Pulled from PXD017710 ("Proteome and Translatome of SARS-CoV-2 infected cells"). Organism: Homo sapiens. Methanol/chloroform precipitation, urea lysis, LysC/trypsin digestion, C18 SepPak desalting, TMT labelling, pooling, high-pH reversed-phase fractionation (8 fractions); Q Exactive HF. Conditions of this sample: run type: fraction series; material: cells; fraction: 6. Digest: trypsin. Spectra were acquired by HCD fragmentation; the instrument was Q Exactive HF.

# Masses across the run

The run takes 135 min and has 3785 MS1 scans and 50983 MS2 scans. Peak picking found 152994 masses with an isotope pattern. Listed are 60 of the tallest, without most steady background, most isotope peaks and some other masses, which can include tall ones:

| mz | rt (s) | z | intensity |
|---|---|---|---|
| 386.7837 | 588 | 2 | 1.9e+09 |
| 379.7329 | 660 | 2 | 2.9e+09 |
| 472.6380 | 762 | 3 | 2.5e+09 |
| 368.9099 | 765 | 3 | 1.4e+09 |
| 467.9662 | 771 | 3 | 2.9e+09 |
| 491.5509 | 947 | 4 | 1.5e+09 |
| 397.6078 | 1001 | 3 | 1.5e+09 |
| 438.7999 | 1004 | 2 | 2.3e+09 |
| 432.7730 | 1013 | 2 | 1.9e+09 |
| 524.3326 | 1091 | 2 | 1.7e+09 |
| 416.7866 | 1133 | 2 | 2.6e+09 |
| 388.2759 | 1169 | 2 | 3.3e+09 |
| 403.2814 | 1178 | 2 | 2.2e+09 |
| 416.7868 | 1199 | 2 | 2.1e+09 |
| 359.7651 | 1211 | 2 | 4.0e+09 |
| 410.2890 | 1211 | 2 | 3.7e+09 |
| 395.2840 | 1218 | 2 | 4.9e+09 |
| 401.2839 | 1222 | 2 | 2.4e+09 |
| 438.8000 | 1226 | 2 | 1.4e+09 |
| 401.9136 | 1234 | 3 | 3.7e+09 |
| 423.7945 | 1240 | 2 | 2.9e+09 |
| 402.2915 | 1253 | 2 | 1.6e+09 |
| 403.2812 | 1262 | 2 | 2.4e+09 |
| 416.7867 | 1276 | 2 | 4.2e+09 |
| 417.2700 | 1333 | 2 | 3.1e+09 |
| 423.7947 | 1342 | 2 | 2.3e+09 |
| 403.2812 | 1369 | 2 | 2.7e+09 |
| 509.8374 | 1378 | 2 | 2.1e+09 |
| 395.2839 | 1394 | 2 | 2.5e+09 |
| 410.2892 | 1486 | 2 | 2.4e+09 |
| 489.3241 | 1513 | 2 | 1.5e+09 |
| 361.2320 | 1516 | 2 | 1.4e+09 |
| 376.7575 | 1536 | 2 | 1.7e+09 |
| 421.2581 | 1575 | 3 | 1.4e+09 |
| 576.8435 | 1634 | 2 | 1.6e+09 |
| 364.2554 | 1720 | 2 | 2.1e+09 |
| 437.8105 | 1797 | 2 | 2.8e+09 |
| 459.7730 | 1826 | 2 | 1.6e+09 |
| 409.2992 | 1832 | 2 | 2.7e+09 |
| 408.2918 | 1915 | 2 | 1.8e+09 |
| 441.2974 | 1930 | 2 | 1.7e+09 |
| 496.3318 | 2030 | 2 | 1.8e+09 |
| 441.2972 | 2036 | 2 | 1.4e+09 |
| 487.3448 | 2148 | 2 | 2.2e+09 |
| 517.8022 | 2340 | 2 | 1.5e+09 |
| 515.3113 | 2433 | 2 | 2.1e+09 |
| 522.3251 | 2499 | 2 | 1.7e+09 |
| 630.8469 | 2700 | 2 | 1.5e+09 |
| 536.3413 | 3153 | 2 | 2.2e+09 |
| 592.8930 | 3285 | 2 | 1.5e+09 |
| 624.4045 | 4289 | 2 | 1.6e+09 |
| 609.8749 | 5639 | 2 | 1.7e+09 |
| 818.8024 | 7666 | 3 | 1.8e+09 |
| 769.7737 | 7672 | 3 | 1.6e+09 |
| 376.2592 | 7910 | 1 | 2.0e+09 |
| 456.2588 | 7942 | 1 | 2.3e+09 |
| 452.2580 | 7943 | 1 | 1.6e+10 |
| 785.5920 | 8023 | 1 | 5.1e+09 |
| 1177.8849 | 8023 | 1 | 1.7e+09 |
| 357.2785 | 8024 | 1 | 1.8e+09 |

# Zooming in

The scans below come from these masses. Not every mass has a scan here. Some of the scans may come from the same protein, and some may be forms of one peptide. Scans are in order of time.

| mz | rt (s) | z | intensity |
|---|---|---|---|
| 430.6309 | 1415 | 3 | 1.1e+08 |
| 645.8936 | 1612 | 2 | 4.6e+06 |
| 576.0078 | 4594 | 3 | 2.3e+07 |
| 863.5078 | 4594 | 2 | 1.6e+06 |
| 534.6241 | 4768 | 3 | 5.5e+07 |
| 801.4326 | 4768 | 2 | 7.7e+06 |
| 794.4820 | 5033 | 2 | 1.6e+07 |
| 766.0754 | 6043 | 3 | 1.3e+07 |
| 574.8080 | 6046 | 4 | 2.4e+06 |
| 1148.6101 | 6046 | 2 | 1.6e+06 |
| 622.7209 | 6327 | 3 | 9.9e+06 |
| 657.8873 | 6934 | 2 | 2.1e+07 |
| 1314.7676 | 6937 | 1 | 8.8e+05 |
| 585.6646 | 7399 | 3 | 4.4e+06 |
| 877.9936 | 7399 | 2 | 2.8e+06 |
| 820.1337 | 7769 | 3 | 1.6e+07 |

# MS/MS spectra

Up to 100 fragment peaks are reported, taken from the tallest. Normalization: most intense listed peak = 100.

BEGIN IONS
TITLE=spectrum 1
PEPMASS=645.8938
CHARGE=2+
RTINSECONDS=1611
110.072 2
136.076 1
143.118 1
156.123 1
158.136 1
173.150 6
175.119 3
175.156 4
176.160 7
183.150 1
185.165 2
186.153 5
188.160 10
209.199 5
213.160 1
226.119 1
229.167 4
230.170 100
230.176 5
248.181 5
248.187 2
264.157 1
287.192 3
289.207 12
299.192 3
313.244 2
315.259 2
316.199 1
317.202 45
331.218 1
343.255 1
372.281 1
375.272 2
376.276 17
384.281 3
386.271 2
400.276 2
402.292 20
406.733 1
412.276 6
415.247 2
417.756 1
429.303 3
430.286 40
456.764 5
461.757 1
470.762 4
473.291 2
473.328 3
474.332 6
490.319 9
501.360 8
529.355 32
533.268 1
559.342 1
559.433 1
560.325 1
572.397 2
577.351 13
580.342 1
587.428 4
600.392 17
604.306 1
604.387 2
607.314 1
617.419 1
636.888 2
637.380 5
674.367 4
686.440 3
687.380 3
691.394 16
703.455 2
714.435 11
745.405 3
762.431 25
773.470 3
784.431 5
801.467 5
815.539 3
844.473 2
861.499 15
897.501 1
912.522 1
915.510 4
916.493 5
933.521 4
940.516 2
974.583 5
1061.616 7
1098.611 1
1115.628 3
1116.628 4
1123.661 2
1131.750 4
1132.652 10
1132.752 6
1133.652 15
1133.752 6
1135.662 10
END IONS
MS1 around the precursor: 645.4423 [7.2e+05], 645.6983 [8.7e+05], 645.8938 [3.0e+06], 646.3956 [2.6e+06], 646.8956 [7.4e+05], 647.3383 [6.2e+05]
Fragment assignments: IV-CO internal 185.165, IV internal 213.160, tag ion 230.170, a1 289.207, b1 317.202, y1 376.276, a2 402.292, b2-H2O 412.276, b2 430.286, y2-NH3 473.291, y2 490.319, a3 501.360, b3 529.355, y3-H2O 559.342, y3-NH3 560.325, a4 572.397, y3 577.351, b4 600.392, parent-H2O^2 636.888, parent-NH3^2 637.380, y4-NH3 674.367, a5 686.440, y4 691.394, b5 714.435, y5-NH3 745.405, y5 762.431, a6 773.470, b6 801.467, y6-NH3 844.473, y6 861.499, b7-H2O 897.501, b7 915.510, y7 974.583
Sequence: (tmt)-SIVANSNK(tmt) - 0.99
From: WASH complex subunit 5 (WASHC5, Q12768)

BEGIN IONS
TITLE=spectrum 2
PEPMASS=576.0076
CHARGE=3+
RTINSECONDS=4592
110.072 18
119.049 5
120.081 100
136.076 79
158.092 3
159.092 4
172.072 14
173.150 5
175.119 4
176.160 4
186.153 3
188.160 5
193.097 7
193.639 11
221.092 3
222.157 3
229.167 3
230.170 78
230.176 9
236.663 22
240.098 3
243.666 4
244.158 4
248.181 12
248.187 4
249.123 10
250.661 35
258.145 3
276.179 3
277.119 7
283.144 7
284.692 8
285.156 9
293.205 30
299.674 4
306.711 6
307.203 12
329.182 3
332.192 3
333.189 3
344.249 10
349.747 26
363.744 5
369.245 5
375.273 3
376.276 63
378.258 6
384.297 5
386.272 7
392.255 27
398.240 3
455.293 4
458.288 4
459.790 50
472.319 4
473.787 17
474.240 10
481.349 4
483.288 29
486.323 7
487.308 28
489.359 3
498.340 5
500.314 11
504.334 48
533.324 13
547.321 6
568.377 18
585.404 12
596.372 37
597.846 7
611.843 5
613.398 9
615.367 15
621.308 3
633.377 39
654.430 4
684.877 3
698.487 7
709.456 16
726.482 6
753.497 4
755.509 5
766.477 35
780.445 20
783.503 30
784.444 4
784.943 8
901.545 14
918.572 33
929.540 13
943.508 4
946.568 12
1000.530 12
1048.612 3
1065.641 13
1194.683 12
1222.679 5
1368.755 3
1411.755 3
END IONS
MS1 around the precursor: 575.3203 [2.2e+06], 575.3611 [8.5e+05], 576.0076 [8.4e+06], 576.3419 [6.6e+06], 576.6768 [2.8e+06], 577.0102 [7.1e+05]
Fragment assignments: F immonium 120.081, Y immonium 136.076, GY-CO internal 193.097, b1^2 193.639, GY internal 221.092, tag ion 230.170, y2-NH3^2 244.158, FE-CO internal 249.123, b2^2 250.661, FE internal 277.119, b3^2 307.203, b4^2 363.744, y1 376.276, b1 386.272, b5^2 392.255, NIIG internal 398.240, a2 472.319, b6^2 473.787, b2-NH3 483.288, y2-H2O 486.323, y2-NH3 487.308, b2 500.314, y2 504.334, b7^2 547.321, a3 585.404, b3-NH3 596.372, b8^2 611.843, b3 613.398, y3-H2O 615.367, y3 633.377, a4 698.487, b4-NH3 709.456, b4 726.482, a5 755.509, b5-NH3 766.477, y4 780.445, b5 783.503, a6 918.572, b6-NH3 929.540, y5 943.508, b6 946.568, y6 1000.530, a8 1194.683, b8 1222.679
Sequence: (tmt)-RNIIGYFEQK(tmt) - 0.99
From: Endoplasmic reticulum resident protein 44 (ERP44, Q9BS26)

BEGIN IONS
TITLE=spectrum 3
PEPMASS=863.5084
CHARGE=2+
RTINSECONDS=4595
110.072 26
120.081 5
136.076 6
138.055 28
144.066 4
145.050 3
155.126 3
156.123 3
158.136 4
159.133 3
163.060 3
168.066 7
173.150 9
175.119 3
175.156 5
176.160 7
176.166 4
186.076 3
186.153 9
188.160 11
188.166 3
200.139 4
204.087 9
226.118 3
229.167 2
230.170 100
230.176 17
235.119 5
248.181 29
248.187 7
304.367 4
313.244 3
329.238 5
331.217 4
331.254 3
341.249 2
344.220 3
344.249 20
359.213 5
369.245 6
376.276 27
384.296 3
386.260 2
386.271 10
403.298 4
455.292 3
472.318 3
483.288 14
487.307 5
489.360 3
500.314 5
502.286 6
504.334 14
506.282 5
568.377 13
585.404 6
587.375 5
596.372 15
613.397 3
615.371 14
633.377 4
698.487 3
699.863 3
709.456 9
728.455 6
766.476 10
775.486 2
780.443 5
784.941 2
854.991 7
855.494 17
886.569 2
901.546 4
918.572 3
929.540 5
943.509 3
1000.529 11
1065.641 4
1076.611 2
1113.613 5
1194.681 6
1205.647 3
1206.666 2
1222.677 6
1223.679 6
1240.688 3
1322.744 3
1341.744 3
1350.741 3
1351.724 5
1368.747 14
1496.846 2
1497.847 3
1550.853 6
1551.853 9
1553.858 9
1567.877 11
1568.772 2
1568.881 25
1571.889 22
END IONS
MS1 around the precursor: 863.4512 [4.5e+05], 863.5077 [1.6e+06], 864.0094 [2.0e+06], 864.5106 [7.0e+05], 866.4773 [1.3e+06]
The same neutral mass as scan 2, in a different charge state and at about the same time. Shared peaks include that scan's b3, b8, y1, y2, y3, y4, y5 and y6.
Fragment assignments: F immonium 120.081, Y immonium 136.076, tag ion 230.170, y1 376.276, b1 386.271, a2 472.318, b2-NH3 483.288, y2-NH3 487.307, b2 500.314, y2 504.334, a3 585.404, b3-NH3 596.372, b3 613.397, y3-H2O 615.371, y3 633.377, b4-NH3 709.456, b5-NH3 766.476, y4 780.443, parent-NH3^2 854.991, b6-NH3 929.540, y5 943.509, y6 1000.529, b7-NH3 1076.611, y7 1113.613, a8 1194.681, b8-NH3 1205.647, b8 1222.677, b8+i 1223.679, a9 1322.744, b9 1350.741
Sequence: (tmt)-RNIIGYFEQK(tmt) - 0.99
From: Endoplasmic reticulum resident protein 44 (ERP44, Q9BS26)

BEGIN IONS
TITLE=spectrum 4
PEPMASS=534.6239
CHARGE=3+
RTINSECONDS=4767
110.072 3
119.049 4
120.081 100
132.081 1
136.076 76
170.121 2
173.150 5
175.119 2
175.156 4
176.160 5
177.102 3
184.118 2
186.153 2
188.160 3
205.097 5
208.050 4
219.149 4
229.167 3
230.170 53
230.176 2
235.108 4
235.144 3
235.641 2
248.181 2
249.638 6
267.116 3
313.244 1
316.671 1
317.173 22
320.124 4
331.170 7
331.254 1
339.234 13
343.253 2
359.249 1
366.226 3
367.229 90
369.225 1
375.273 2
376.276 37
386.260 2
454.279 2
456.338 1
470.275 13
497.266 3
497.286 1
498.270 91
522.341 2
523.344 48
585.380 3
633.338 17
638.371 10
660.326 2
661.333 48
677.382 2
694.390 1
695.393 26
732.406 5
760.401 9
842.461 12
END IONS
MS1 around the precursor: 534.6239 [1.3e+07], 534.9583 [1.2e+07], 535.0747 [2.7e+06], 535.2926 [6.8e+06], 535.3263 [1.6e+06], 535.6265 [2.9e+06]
Fragment assignments: H immonium 110.072, F immonium 120.081, Y immonium 136.076, FG-CO internal 177.102, b1^2 184.118, FG internal 205.097, tag ion 230.170, b2^2 249.638, FGD internal 320.124, b3^2 331.170, a1 339.234, y1-NH3 359.249, b1 367.229, y1 376.276, a2 470.275, b2 498.270, y2 523.344, a3 633.338, y3 638.371, b3 661.333, y4-H2O 677.382, y4 695.393, a4 732.406, b4 760.401, y5 842.461
Sequence: (tmt)-HMYVFGDFK(tmt) - 0.99
From: Endoplasmic reticulum resident protein 44 (ERP44, Q9BS26)

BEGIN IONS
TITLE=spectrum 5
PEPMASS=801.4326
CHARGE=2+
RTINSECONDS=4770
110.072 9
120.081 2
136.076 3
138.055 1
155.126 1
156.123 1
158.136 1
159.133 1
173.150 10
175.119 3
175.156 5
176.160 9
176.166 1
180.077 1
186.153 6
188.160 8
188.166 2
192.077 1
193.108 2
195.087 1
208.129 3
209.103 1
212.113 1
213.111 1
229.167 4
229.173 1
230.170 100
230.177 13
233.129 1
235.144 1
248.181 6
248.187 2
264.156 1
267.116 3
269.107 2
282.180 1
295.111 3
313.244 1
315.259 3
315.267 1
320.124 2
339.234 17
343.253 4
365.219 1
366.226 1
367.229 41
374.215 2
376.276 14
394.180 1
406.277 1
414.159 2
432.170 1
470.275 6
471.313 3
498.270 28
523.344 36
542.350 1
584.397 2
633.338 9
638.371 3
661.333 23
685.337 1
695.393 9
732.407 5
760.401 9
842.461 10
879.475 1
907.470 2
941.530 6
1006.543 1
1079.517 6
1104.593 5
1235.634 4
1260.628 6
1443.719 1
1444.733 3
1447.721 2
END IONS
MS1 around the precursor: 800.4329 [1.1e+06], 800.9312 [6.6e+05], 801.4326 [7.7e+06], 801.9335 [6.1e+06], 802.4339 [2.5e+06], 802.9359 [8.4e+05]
Same neutral mass as scan 4, at another charge and at about the same time. The peaks in common include scan 4's b2, b3, b4, y1, y2, y3, y4 and y5.
Fragment assignments: H immonium 110.072, F immonium 120.081, Y immonium 136.076, tag ion 230.170, MY-CO internal 267.116, MY internal 295.111, FGD internal 320.124, a1 339.234, b1 367.229, y1 376.276, MYV internal 394.180, a2 470.275, b2 498.270, y2 523.344, a3 633.338, y3 638.371, b3 661.333, y4 695.393, a4 732.407, b4 760.401, y5 842.461, a5 879.475, b5 907.470, y6 941.530, b7 1079.517, y7 1104.593, y8 1235.634
Sequence: (tmt)-HMYVFGDFK(tmt) - 0.99
From: Endoplasmic reticulum resident protein 44 (ERP44, Q9BS26)

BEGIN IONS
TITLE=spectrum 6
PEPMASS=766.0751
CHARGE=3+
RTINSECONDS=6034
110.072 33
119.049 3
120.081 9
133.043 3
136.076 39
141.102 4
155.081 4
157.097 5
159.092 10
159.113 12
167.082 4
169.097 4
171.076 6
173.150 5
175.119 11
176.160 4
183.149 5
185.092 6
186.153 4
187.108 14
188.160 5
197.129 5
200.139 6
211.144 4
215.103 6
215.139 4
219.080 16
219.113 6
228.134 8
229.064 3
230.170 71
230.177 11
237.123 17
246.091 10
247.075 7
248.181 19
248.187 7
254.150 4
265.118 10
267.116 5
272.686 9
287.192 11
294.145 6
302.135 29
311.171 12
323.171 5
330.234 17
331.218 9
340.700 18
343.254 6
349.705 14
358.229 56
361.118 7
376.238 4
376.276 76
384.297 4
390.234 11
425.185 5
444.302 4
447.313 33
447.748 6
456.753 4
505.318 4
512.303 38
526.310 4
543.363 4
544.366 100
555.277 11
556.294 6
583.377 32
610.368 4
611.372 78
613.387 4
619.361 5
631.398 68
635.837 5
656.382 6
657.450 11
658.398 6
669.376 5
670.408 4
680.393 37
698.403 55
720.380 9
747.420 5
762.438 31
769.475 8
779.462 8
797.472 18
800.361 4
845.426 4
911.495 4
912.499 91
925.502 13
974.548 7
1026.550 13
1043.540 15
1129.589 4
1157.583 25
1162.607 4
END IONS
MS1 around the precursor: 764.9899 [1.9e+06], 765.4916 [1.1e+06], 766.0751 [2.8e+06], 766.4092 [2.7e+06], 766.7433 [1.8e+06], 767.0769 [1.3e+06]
Fragment assignments: Y immonium 136.076, AP-CO internal 141.102, PG internal 155.081, GV internal 157.097, VS-CO internal 159.113, SP-H2O internal 167.082, AP internal 169.097, SP internal 185.092, VS internal 187.108, IT-H2O internal 197.129, NI-CO internal 200.139, VD internal 215.103, IT internal 215.139, MS internal 219.080, NI internal 228.134, tag ion 230.170, TY-CO internal 237.123, MN internal 246.091, DM internal 247.075, PGV internal 254.150, TY internal 265.118, y3^2 272.686, b1 287.192, SVD internal 302.135, a2 330.234, b2 358.229, DMN internal 361.118, y1 376.276, y2 447.313, b4 512.303, y3 544.366, PGVSVD internal 555.277, a5 583.377, b5 611.372, y4-H2O 613.387, y4 631.398, a6 670.408, b6-H2O 680.393, b6 698.403, y5 762.438, a7 769.475, b7-H2O 779.462, b7 797.472, b8 912.499, y6 925.502, y7 1026.550, b9 1043.540, a10 1129.589, b10 1157.583
Sequence: (tmt)-GAPGVSVDMNITYMSPAK(tmt) - 0.99
From: Acyl-coenzyme A thioesterase 13 (ACOT13, Q9NPJ3)

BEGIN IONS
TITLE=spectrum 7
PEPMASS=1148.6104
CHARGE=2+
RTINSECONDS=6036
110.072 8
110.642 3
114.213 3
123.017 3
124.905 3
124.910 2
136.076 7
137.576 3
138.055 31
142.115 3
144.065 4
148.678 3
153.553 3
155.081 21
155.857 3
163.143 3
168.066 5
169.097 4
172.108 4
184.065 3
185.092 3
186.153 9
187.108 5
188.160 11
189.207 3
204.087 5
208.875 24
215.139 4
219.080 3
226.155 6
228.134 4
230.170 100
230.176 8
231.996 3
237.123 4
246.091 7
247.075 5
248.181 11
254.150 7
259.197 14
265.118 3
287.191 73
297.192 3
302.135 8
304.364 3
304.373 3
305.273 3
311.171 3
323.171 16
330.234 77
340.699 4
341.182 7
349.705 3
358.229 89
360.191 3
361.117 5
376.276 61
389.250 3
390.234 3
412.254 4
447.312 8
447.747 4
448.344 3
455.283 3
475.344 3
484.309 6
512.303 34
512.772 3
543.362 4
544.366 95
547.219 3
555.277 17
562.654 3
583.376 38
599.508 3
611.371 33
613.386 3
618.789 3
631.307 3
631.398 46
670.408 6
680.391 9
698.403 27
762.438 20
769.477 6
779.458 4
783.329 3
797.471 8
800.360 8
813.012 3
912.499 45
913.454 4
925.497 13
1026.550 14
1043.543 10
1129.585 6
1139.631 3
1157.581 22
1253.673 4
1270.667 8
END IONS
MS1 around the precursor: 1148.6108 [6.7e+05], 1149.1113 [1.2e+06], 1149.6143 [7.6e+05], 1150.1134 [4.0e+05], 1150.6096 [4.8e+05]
The same neutral mass as scan 6, in a different charge state and at about the same time. Recurring here: scan 6's b10, y1, y2, y3, y4, y5, y6 and y7.
Fragment assignments: Y immonium 136.076, PG internal 155.081, AP internal 169.097, SP internal 185.092, VS internal 187.108, IT internal 215.139, MS internal 219.080, NI internal 228.134, tag ion 230.170, TY-CO internal 237.123, MN internal 246.091, DM internal 247.075, PGV internal 254.150, a1 259.197, TY internal 265.118, b1 287.191, SVD internal 302.135, a2 330.234, PGVS internal 341.182, b2 358.229, DMN internal 361.117, y1 376.276, y2 447.312, b3 455.283, a4 484.309, b4 512.303, y3 544.366, PGVSVD internal 555.277, a5 583.376, b5 611.371, y4-H2O 613.386, y4 631.398, a6 670.408, b6-H2O 680.391, b6 698.403, y5 762.438, a7 769.477, b7-H2O 779.458, b7 797.471, b8 912.499, y6 925.497, y7 1026.550, b9 1043.543, a10 1129.585, y8 1139.631, b10 1157.581, y9 1253.673, b11 1270.667
Sequence: (tmt)-GAPGVSVDMNITYMSPAK(tmt) - 0.99
From: Acyl-coenzyme A thioesterase 13 (ACOT13, Q9NPJ3)

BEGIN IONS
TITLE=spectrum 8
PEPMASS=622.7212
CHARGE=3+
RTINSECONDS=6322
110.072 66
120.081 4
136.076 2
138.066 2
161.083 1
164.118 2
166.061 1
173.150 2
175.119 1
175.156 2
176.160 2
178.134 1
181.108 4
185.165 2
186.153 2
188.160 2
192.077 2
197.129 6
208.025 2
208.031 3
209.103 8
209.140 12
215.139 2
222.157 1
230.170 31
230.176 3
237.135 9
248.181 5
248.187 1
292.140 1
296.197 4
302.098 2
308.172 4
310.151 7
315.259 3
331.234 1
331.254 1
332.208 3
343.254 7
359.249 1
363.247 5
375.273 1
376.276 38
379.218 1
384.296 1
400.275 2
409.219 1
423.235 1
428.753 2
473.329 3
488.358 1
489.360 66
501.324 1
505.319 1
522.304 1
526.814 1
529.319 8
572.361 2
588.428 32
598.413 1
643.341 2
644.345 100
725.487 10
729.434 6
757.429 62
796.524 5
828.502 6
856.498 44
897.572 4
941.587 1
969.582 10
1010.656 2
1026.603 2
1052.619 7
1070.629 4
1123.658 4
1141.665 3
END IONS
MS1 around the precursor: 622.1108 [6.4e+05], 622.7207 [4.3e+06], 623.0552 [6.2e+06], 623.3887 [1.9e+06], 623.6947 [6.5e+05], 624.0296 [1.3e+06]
Fragment assignments: H immonium 110.072, AH-CO internal 181.108, IT-H2O internal 197.129, AH internal 209.103, HV-CO internal 209.140, IT internal 215.139, tag ion 230.170, HV internal 237.135, TAH-H2O internal 292.140, GED internal 302.098, AHV internal 308.172, TAH internal 310.151, a1 315.259, b1 343.254, y1-NH3 359.249, y4^2 363.247, y1 376.276, b2 400.275, TAHV internal 409.219, ITAH internal 423.235, y2 489.360, a3 501.324, b3 529.319, y3 588.428, b4 644.345, y4 725.487, a5 729.434, b5 757.429, y5 796.524, a6 828.502, b6 856.498, y6 897.572, a7 941.587, b7 969.582, y7 1010.656, b8-H2O 1052.619, b8 1070.629, b9-H2O 1123.658, b9 1141.665
Sequence: (tmt)-LGEDIVITAHVLK(tmt) - 0.99
From: Acyl-coenzyme A thioesterase 13 (ACOT13, Q9NPJ3)

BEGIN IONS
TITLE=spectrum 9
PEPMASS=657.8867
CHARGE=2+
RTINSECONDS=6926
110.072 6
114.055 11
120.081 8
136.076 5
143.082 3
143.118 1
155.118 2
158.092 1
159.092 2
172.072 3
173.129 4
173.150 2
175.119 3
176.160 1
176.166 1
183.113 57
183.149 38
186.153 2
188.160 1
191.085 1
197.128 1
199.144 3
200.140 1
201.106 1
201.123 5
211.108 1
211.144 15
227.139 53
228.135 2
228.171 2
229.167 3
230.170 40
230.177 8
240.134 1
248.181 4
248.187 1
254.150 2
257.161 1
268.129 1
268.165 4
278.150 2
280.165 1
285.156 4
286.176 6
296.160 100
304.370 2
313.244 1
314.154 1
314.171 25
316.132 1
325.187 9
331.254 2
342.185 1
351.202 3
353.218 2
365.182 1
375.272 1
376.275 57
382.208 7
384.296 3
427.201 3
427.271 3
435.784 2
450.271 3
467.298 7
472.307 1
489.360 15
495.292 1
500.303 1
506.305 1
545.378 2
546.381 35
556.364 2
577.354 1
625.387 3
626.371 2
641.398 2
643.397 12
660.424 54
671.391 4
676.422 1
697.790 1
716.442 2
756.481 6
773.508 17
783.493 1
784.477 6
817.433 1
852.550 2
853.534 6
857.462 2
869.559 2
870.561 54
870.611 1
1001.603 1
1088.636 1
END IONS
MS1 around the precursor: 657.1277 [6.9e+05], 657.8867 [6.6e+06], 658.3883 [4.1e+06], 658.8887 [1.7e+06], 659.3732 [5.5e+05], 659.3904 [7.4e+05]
Fragment assignments: b1 114.055, NG internal 172.072, LS-CO internal 173.129, LS-H2O internal 183.113, PL-CO internal 183.149, a2 199.144, LN-CO internal 200.140, LS internal 201.123, PL internal 211.144, b2 227.139, LN internal 228.135, tag ion 230.170, LNG internal 285.156, a3 286.176, b3-H2O 296.160, b3 314.171, SMP internal 316.132, PLN internal 325.187, MPL internal 342.185, y1 376.275, PLNG internal 382.208, b4-H2O 427.201, y6-NH3^2 427.271, y6^2 435.784, y2 489.360, PLNGL internal 495.292, y3 546.381, y4-NH3 643.397, y4 660.424, y5-NH3 756.481, y5 773.508, y6-NH3 853.534, y6 870.561, y7 1001.603, y8 1088.636
Sequence: (ac)-ALSMPLNGLK(tmt) - 0.99
From: Chloride intracellular channel protein 4 (CLIC4, Q9Y696)

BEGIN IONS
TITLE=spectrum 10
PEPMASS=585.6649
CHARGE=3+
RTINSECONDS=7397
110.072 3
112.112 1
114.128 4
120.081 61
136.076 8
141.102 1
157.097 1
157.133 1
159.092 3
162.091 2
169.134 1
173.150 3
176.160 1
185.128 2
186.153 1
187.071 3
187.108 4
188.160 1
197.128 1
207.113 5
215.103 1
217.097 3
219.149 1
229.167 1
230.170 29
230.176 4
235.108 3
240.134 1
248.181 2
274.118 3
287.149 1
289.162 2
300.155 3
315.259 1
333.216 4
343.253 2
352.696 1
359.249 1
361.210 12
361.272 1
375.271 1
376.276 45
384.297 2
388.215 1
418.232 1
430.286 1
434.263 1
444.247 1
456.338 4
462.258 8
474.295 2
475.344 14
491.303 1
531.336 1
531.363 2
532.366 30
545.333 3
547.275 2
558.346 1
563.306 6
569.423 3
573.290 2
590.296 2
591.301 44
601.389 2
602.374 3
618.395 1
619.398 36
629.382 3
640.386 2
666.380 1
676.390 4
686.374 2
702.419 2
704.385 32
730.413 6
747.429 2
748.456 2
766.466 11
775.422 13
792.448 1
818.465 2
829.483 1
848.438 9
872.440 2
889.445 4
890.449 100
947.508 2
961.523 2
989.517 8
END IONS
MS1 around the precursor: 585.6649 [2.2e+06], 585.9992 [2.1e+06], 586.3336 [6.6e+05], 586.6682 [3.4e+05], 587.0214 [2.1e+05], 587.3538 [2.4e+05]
Fragment assignments: F immonium 120.081, GV internal 157.097, LA-CO internal 157.133, LA internal 185.128, AD internal 187.071, DV-CO internal 187.108, FS-CO internal 207.113, DV internal 215.103, FS-H2O internal 217.097, tag ion 230.170, FS internal 235.108, LAD internal 300.155, a1 333.216, y1-NH3 359.249, b1 361.210, y1 376.276, a2 434.263, b2-H2O 444.247, b2 462.258, y2 475.344, y3 532.366, a3 563.306, b3-H2O 573.290, b3 591.301, y4-H2O 601.389, y4-NH3 602.374, y4 619.398, a4 676.390, b4-H2O 686.374, b4 704.385, a5 747.429, y5-H2O 748.456, y5 766.466, b5 775.422, b6-H2O 872.440, b6 890.449, a7 961.523, b7 989.517
Sequence: (tmt)-MTELADVFSGVK(tmt) - 0.99
From: WASH complex subunit 5 (WASHC5, Q12768)

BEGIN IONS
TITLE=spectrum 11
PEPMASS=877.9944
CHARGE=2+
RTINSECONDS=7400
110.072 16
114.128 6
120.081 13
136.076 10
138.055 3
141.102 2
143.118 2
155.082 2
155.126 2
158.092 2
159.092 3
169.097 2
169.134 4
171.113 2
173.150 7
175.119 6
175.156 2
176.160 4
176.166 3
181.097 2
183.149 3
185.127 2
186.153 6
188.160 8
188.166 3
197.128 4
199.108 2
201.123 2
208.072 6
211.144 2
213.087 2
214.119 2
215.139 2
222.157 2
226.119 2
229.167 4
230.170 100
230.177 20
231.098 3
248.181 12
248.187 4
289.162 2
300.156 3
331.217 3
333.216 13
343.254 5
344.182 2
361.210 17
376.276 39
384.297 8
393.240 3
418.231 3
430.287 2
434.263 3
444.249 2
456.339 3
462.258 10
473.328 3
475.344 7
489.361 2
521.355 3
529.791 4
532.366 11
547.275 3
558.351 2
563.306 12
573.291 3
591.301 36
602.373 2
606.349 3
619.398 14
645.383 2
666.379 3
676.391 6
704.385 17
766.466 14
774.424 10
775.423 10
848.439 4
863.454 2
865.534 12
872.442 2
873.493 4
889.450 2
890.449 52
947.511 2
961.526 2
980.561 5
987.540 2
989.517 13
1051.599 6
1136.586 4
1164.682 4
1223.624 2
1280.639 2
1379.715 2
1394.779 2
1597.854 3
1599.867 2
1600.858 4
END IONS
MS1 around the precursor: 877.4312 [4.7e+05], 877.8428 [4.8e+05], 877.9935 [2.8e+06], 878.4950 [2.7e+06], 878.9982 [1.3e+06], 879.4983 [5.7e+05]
Same neutral mass as scan 10, in a different charge state and at about the same time. Recurring here: scan 10's b5, b6, b7, y1, y2, y3, y4 and y5.
Fragment assignments: F immonium 120.081, LA internal 185.127, TE-H2O internal 213.087, tag ion 230.170, TE internal 231.098, LAD internal 300.156, a1 333.216, TEL internal 344.182, b1 361.210, y1 376.276, a2 434.263, b2-H2O 444.249, b2 462.258, y2 475.344, y3 532.366, a3 563.306, b3-H2O 573.291, b3 591.301, y4-NH3 602.373, y4 619.398, a4 676.391, b4 704.385, y5 766.466, b5 775.423, y6 865.534, b6-H2O 872.442, b6 890.449, a7 961.526, y7 980.561, b7 989.517, y8 1051.599, b8 1136.586, y9 1164.682, b9 1223.624, b10 1280.639, b11 1379.715, y11 1394.779
Sequence: (tmt)-MTELADVFSGVK(tmt) - 0.99
From: WASH complex subunit 5 (WASHC5, Q12768)

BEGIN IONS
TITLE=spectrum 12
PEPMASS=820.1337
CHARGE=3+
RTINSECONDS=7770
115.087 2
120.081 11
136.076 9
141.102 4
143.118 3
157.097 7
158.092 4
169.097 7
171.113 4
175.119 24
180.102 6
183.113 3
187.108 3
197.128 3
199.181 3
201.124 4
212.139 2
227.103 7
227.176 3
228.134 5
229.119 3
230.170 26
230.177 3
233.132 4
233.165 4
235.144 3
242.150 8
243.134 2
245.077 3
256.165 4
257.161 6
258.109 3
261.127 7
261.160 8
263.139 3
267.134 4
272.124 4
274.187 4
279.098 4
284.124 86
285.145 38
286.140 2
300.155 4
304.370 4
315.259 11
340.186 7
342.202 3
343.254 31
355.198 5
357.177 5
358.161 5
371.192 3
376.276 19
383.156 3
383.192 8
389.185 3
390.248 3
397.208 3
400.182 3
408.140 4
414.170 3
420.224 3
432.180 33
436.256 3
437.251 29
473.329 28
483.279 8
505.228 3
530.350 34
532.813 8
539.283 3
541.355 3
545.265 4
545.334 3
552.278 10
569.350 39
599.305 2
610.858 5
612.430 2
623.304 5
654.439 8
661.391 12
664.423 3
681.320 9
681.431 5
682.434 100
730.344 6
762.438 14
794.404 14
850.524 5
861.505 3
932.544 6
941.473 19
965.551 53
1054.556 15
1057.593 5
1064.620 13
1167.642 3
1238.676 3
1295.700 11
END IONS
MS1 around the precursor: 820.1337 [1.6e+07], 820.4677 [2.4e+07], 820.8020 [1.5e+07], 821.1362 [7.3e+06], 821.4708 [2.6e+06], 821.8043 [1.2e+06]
Fragment assignments: F immonium 120.081, Y immonium 136.076, PA-CO internal 141.102, VG internal 157.097, y1-NH3 158.092, PA internal 169.097, y1 175.119, LL-CO internal 199.181, PE internal 227.103, LL internal 227.176, VGA internal 228.134, tag ion 230.170, LF-CO internal 233.165, YV-CO internal 235.144, GAL internal 242.150, EI internal 243.134, ED internal 245.077, VVG internal 256.165, y2-NH3 257.161, LF internal 261.160, YV internal 263.139, y2 274.187, DY internal 279.098, PAD internal 284.124, ADV internal 286.140, a1 315.259, PEI internal 340.186, b1 343.254, LED internal 358.161, DVVG internal 371.192, PADV internal 383.192, IPAD internal 397.208, EDY internal 408.140, y3-NH3 420.224, y3 437.251, FLED internal 505.228, PADVVG internal 539.283, a3 541.355, y4 552.278, b3 569.350, PEIPAD internal 623.304, a4 654.439, b4-H2O 664.423, y5 681.320, b4 682.434, y6 794.404, b6 850.524, y7 941.473, b7 965.551, y8 1054.556, b8 1064.620, y9 1167.642, y10 1238.676, y11 1295.700
Sequence: (tmt)-IPEIPADVVGALLFLEDYVR - 0.99
From: WASH complex subunit 5 (WASHC5, Q12768)

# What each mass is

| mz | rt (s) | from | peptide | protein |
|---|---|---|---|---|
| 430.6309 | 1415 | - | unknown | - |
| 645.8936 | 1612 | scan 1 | (tmt)-SIVANSNK(tmt) | WASHC5 |
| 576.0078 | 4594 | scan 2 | (tmt)-RNIIGYFEQK(tmt) | ERP44 |
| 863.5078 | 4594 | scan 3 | (tmt)-RNIIGYFEQK(tmt) | ERP44 |
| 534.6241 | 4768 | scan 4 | (tmt)-HMYVFGDFK(tmt) | ERP44 |
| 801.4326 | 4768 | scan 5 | (tmt)-HMYVFGDFK(tmt) | ERP44 |
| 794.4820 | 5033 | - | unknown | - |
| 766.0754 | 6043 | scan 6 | (tmt)-GAPGVSVDMNITYMSPAK(tmt) | ACOT13 |
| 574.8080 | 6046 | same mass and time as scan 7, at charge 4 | (tmt)-GAPGVSVDMNITYMSPAK(tmt) | ACOT13 |
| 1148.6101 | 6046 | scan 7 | (tmt)-GAPGVSVDMNITYMSPAK(tmt) | ACOT13 |
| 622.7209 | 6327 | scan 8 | (tmt)-LGEDIVITAHVLK(tmt) | ACOT13 |
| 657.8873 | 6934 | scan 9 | (ac)-ALSMPLNGLK(tmt) | CLIC4 |
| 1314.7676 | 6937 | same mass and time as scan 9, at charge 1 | (ac)-ALSMPLNGLK(tmt) | CLIC4 |
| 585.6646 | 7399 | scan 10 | (tmt)-MTELADVFSGVK(tmt) | WASHC5 |
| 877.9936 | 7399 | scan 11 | (tmt)-MTELADVFSGVK(tmt) | WASHC5 |
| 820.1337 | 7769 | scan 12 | (tmt)-IPEIPADVVGALLFLEDYVR | WASHC5 |

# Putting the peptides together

- Scans 1, 10, 11 and 12: 3 peptides of WASH complex subunit 5 (WASHC5, Q12768). These scans cover residues 450-461, 921-928 and 1115-1134 of its 1159 residues.
- Scans 2, 3, 4 and 5: 2 peptides of Endoplasmic reticulum resident protein 44 (ERP44, Q9BS26). These scans cover residues 161-170 and 328-336 of its 406 residues.
- Scans 6, 7 and 8: 2 peptides of Acyl-coenzyme A thioesterase 13 (ACOT13, Q9NPJ3). These scans cover residues 78-108 of its 140 residues.